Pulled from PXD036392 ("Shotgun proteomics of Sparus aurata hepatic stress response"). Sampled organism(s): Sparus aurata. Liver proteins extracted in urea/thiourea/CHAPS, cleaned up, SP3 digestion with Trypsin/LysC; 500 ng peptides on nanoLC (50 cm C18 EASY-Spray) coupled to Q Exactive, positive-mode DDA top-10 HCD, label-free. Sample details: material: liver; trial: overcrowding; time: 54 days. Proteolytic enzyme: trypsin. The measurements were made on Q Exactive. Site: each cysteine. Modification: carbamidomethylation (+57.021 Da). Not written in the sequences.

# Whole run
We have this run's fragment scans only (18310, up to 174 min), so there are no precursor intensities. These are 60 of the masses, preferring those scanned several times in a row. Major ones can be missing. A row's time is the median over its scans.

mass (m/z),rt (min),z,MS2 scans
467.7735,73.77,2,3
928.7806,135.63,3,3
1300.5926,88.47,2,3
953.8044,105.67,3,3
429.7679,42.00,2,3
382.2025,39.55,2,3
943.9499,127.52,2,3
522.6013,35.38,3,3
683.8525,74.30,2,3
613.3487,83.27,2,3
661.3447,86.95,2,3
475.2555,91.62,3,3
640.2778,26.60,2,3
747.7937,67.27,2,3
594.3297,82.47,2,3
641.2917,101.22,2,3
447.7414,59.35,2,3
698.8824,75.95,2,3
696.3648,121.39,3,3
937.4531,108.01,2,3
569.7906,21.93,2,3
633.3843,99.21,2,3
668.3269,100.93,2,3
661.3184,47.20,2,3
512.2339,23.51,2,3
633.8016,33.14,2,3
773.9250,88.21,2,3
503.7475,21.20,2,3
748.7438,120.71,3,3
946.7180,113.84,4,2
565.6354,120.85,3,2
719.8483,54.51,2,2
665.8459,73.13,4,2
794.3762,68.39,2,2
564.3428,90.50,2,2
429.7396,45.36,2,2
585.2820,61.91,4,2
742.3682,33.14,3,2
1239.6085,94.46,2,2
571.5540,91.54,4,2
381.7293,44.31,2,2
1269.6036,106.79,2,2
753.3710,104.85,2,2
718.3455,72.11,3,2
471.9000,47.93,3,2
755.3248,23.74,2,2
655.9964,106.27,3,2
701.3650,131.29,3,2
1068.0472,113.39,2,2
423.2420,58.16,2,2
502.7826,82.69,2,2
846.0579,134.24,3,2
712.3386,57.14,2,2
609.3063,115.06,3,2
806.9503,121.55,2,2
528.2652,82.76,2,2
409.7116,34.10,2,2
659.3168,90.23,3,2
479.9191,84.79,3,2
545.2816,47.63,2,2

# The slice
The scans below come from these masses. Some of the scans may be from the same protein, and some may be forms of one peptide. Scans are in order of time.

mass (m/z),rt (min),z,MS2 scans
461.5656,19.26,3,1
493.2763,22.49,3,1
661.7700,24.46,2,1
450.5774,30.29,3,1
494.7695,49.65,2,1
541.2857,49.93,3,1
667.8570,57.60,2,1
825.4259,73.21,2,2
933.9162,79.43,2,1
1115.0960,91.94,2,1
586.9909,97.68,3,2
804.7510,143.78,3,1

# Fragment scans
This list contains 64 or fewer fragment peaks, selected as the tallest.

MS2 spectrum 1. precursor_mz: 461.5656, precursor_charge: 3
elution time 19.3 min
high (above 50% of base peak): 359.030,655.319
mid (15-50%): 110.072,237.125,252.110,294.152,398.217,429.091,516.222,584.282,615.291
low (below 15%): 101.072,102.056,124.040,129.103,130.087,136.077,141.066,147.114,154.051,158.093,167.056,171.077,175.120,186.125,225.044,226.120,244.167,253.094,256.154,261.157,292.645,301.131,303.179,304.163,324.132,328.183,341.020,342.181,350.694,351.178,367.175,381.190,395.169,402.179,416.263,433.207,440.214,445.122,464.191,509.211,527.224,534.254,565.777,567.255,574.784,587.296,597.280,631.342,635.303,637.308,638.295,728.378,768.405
Fragment ions:
147.11 y1 +K
261.16 y2 +N
398.22 y3 +H
584.28 y5 +GE
292.65 y5^2
655.32 y6 +A
768.41 y7 +I
402.18 b3 +TYH
516.22 b4 +N
615.29 b5 +V
728.38 b6 +I
129.10 y1-18
130.09 y1-17
381.19 y3-17
567.26 y5-17
637.31 y6-18
638.30 y6-17
597.28 b5-18
237.13 a2
587.30 a5
252.11 int(HN)
301.13 int(YH)
324.13 int(GEH)
351.18 int(HNV)
395.17 int(AGEH)
102.06 imm. E
110.07 imm. H
136.08 imm. Y
Shortlist: {"TYHNVIAGEHNK": 0.99}
From: chymotrypsin (Q4QY74)

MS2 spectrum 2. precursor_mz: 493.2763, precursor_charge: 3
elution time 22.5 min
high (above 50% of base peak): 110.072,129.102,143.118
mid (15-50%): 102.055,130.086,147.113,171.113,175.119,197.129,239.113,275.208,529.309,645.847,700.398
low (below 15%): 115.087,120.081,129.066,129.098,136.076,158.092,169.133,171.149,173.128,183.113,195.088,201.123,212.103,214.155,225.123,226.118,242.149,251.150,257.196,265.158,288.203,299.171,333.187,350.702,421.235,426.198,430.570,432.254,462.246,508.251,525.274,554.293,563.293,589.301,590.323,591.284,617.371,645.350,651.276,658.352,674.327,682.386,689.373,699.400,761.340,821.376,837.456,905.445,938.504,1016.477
Fragment ions:
147.11 y1 +K
275.21 y2 +K
700.40 y6
350.70 y6^2
837.46 y7 +H
938.50 y8 +T
590.32 y10^2 +LQ
171.11 b2 +GL
299.17 b3 +Q
129.10 y1-18
130.09 y1-17
257.20 y2-18
682.39 y6-18
525.27 y9-17^2
645.35 y11-18^2
645.85 y11-17^2
143.12 a2
212.10 int(PN)
214.16 int(LQ-28)
239.11 int(TH)
242.15 int(LQ)
426.20 int(PNVD)
554.29 int(PNVDK)
110.07 imm. H
Shortlist: {"GLQLQTHPNVDKK": 0.99}
From: Coatomer subunit delta (ARCN1, A0A671UKN7)

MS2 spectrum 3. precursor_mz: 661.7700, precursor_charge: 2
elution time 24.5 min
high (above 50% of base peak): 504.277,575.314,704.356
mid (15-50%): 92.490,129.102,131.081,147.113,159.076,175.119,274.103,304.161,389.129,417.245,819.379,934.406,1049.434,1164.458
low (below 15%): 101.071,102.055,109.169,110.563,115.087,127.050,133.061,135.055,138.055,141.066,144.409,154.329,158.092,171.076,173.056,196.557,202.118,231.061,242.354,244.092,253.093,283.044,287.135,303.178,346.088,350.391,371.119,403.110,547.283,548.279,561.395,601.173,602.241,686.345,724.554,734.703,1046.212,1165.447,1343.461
Fragment ions:
175.12 y1 +R
304.16 y2 +E
417.25 y3 +I
504.28 y4 +S
575.31 y5 +A
704.36 y6 +E
819.38 y7 +D
934.41 y8 +D
1049.43 y9 +D
1164.46 y10 +D
159.08 b2 +TG
274.10 b3 +D
389.13 b4 +D
158.09 y1-17
287.14 y2-17
686.35 y6-18
602.24 y11-18^2
141.07 b2-18
371.12 b4-18
601.17 b6-18
131.08 a2
173.06 int(GD)
231.06 int(DD)
346.09 int(DDD)
403.11 int(GDDD)
102.06 imm. E
Shortlist: {"TGDDDDEASIER": 0.99}
From: Drebrin (dbn1, A0A671VC60)

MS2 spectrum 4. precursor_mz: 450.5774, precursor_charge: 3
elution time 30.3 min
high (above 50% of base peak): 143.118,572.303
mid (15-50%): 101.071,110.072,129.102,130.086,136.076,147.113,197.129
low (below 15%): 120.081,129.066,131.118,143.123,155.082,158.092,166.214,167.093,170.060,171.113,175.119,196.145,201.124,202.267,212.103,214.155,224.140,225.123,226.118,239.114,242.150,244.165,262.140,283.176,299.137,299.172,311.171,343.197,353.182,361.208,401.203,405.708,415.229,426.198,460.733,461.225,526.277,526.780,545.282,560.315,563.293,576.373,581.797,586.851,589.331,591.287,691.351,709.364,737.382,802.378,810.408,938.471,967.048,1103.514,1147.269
Against scan 2, this peptide measures about 128.10 Da lighter. Shared peaks include scan 2's b2, b3 and y1. Moved by the same mass, divided by the ion's charge: that scan's y6 to 572.30 (y5 here), y7 to 709.36 (y6 here), y8 to 810.41 (y7 here), y10^2 to 526.28 (y9^2 here).
Fragment ions:
147.11 y1 +K
262.14 y2 +D
361.21 y3 +V
572.30 y5 +PN
709.36 y6 +H
810.41 y7 +T
405.71 y7^2
938.47 y8 +Q
526.28 y9^2 +L
171.11 b2 +GL
299.17 b3 +Q
129.10 y1-18
130.09 y1-17
343.20 y3-18
691.35 y6-18
460.73 y8-18^2
461.23 y8-17^2
581.80 y10-17^2
143.12 a2
212.10 int(PN)
214.16 int(LQ-28)
239.11 int(TH)
242.15 int(LQ)
311.17 int(PNV)
426.20 int(PNVD)
101.07 imm. Q
110.07 imm. H
526.78 y9^2 isotope
Shortlist: {"GLQLQTHPNVDK": 0.99}
From: Coatomer subunit delta (ARCN1, A0A671UKN7)

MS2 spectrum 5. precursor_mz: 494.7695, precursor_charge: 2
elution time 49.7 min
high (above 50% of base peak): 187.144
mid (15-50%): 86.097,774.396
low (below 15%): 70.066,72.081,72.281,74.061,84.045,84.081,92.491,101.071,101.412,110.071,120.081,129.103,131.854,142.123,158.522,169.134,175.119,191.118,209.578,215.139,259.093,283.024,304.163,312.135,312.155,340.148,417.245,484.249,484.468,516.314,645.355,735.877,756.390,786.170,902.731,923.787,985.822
Fragment ions:
175.12 y1 +R
304.16 y2 +E
417.25 y3 +I
516.31 y4 +V
645.36 y5 +E
774.40 y6 +E
215.14 b2 +TI
756.39 y6-18
74.06 a1
187.14 a2
259.09 int(EE)
72.08 imm. V
84.05 imm. E-18
86.10 imm. L/I
Shortlist: {"TIEEVIER": 0.99}
From: Aldehyde dehydrogenase 1 family, member A2 (ALDH1A2, A0A671YRC6)

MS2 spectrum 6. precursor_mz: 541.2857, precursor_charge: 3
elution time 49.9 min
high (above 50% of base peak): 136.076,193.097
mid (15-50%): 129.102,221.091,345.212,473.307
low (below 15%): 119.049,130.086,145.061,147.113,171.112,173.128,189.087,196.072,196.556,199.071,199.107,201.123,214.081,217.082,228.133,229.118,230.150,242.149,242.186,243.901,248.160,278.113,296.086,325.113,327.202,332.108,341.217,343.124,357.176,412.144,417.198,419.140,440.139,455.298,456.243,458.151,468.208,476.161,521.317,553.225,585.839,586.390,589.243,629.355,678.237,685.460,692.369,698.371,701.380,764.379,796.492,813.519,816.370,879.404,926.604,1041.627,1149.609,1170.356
Fragment ions:
147.11 y1 +K
248.16 y2 +T
345.21 y3 +P
473.31 y4 +K
586.39 y5 +L
685.46 y6 +V
813.52 y7 +Q
926.60 y8 +I
1041.63 y9 +D
521.32 y9^2
585.84 y10^2 +E
629.36 y11^2 +S
701.38 y13^2 +GS
221.09 b2 +GY
278.11 b3 +G
129.10 y1-18
130.09 y1-17
230.15 y2-18
327.20 y3-18
455.30 y4-18
796.49 y7-17
678.24 b7-18
193.10 a2
145.06 int(GS)
171.11 int(PT-28)
189.09 int(SE-28)
199.07 int(SE-18)
199.11 int(PT)
201.12 int(DI-28)
217.08 int(SE)
228.13 int(QV)
229.12 int(DI)
242.15 int(IQ)
242.19 int(LK)
332.11 int(SED)
341.22 int(IQV)
357.18 int(DIQ)
419.14 int(SSED)
456.24 int(DIQV)
136.08 imm. Y
Shortlist: {"GYGSSEDIQVLKPTK": 0.99}
From: chymotrypsin (Q4QY74)

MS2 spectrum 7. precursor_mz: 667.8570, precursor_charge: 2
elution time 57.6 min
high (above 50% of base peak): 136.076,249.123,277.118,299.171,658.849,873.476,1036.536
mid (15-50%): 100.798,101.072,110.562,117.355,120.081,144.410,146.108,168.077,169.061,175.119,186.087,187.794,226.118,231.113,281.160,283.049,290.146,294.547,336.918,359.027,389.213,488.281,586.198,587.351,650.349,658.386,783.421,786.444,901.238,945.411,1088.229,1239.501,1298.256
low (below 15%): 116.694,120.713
Fragment ions:
175.12 y1 +R
290.15 y2 +D
389.21 y3 +V
488.28 y4 +V
587.35 y5 +V
658.39 y6 +A
786.44 y7 +Q
873.48 y8 +S
1036.54 y9 +Y
186.09 b2 +QG
299.17 b3 +I
168.08 b2-18
169.06 b2-17
281.16 b3-18
101.07 a1
658.85 precursor-18^2
136.08 imm. Y
Shortlist: {"QGIYSQAVVVDR": 0.99}
From: a variant or close relative of 2-iminobutanoate/2-iminopropanoate deaminase (RIDA, A0A671TWX8)

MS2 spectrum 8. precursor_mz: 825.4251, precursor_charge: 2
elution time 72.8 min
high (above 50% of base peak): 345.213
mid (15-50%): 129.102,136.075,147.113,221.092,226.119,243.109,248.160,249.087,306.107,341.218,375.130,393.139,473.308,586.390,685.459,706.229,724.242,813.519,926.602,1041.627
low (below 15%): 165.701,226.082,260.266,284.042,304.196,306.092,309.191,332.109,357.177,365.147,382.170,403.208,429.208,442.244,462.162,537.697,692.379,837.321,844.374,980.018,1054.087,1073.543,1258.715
Relative to scan 6, this peptide measures about 28.00 Da heavier. Recurring here: that scan's y2, y3, y4, y5, y6, y7, y8 and y9. Moved by the same mass: that scan's b2 to 249.09, b3 to 306.11.
Fragment ions:
147.11 y1 +K
248.16 y2 +T
345.21 y3 +P
473.31 y4 +K
586.39 y5 +L
685.46 y6 +V
813.52 y7 +Q
926.60 y8 +I
1041.63 y9 +D
249.09 b2 +(+27.99)-GY
306.11 b3 +G
393.14 b4 +S
724.24 b7 +SED
837.32 b8 +I
129.10 y1-18
692.38 y13-18^2
375.13 b4-18
462.16 b5-18
706.23 b7-18
221.09 a2
365.15 a4
332.11 int(SED)
341.22 int(IQV)
357.18 int(DIQ)
136.08 imm. Y
Shortlist: {"(+27.99)-GYGSSEDIQVLKPTK": 0.90}
From: chymotrypsin (Q4QY74)

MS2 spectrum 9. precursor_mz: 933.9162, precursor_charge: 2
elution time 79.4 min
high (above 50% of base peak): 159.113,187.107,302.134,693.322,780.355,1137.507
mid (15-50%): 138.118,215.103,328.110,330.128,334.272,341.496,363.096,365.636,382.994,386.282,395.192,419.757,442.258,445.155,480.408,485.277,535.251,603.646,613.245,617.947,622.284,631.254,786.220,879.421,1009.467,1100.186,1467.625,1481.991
Fragment ions:
535.25 y4
622.28 y5 +S
693.32 y6 +A
780.36 y7 +S
879.42 y8 +V
1137.51 y10 +EE
187.11 b2 +SV
302.13 b3 +D
631.25 b6 +VDD
613.25 b6-18
159.11 a2
215.10 int(VD)
330.13 int(DVD)
363.10 int(SCD)
445.16 int(DVDD)
Shortlist: {"SVDVDDVEEVSASCDIK": 0.99}
From: Thioredoxin (txnb, A0A671UH17)

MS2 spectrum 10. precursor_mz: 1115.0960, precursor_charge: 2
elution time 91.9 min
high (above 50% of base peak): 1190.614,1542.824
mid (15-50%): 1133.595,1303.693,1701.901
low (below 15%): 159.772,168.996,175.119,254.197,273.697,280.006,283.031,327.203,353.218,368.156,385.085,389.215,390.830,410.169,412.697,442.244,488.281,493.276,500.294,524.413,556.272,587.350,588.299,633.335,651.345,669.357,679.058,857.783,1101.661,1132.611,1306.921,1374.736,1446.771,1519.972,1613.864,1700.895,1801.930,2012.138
Fragment ions:
175.12 y1 +R
389.22 y3 +VD
488.28 y4 +V
587.35 y5 +V
1133.60 y10
1190.61 y11 +G
1303.69 y12 +I
1374.74 y13 +A
1542.82 y15 +PA
1613.86 y16 +A
1700.90 y17 +S
1801.93 y18 +T
327.20 b3 +IVN
669.36 b7-18
353.22 int(PAAI)
Shortlist: {"IVNTTSAPAAIGPYSQAVVVDR": 0.99}
From: 2-iminobutanoate/2-iminopropanoate deaminase (RIDA, A0A671TWX8)

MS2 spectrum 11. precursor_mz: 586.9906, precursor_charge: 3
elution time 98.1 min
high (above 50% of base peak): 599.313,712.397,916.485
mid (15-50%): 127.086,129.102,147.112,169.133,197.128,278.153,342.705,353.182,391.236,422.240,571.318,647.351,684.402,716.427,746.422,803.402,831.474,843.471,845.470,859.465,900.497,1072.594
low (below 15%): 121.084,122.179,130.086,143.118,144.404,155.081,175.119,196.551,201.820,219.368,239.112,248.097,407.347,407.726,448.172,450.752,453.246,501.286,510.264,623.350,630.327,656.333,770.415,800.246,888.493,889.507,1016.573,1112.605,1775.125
Fragment ions:
147.11 y1 +K
278.15 y2 +M
391.24 y3 +I
647.35 y5 +QQ
746.42 y6 +V
843.47 y7 +P
422.24 y7^2
900.50 y8 +G
450.75 y8^2
599.31 b5
712.40 b6 +I
859.47 b7 +F
916.49 b8 +G
1112.61 b10 +PV
129.10 y1-18
130.09 y1-17
501.29 y4-18
630.33 y5-17
453.25 b4-17
571.32 a5
684.40 a6
831.47 a7
888.49 a8
127.09 int(GP-28)
155.08 int(GP)
169.13 int(PV-28)
197.13 int(PV)
Shortlist: {"IAREEIFGPVQQIMK": 0.99}
From: Aldehyde dehydrogenase 1 family, member A2 (ALDH1A2, A0A671YRC6)

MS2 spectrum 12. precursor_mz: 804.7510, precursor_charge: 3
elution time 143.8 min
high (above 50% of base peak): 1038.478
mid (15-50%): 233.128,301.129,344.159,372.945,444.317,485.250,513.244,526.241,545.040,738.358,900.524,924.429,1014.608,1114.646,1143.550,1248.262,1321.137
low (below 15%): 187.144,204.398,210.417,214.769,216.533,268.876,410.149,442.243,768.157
Fragment ions:
187.14 y3^2 +LIK
444.32 y4 +A
1114.65 y10
513.24 b4
738.36 b6 +PQ
924.43 b7 +W
1038.48 b8 +N
442.24 y8-17^2
485.25 a4
301.13 int(WN)
526.24 int(PQWN)
Shortlist: {"(+27.99)-VFTHPQWNPYTINNDIALIK": 0.35, "another sequence or form": 0.65}
From: chymotrypsin (Q4QY74), if the peptide is right

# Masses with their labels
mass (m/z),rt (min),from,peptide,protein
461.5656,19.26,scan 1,TYHNVIAGEHNK,chymotrypsin (Q4QY74)
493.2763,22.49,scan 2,GLQLQTHPNVDKK,ARCN1
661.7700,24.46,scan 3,TGDDDDEASIER,dbn1
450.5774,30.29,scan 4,GLQLQTHPNVDK,ARCN1
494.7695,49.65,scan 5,TIEEVIER,ALDH1A2
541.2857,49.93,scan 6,GYGSSEDIQVLKPTK,chymotrypsin (Q4QY74)
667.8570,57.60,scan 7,QGIYSQAVVVDR,a variant or close relative of RIDA
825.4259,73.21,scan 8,(+27.99)-GYGSSEDIQVLKPTK,chymotrypsin (Q4QY74)
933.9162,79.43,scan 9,SVDVDDVEEVSASCDIK,txnb
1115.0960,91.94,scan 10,IVNTTSAPAAIGPYSQAVVVDR,RIDA
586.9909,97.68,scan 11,IAREEIFGPVQQIMK,ALDH1A2
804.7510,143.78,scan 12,(+27.99)-VFTHPQWNPYTINNDIALIK (only a guess),"chymotrypsin (Q4QY74), if the peptide is right"

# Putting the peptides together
- Scans 1, 6 and 8: 2 peptides of chymotrypsin (Q4QY74). These scans cover residues 39-65 of its 223 residues. Scan 12 may belong here too.
- Scans 2 and 4: 2 peptides of Coatomer subunit delta (ARCN1, A0A671UKN7). These scans cover residues 335-347 of its 522 residues.
- Scans 5 and 11: 2 peptides of Aldehyde dehydrogenase 1 family, member A2 (ALDH1A2, A0A671YRC6). These scans cover residues 413-427 and 430-437 of its 534 residues.
- Scans 7 and 10: 2 peptides of 2-iminobutanoate/2-iminopropanoate deaminase (RIDA, A0A671TWX8) or of its close relatives.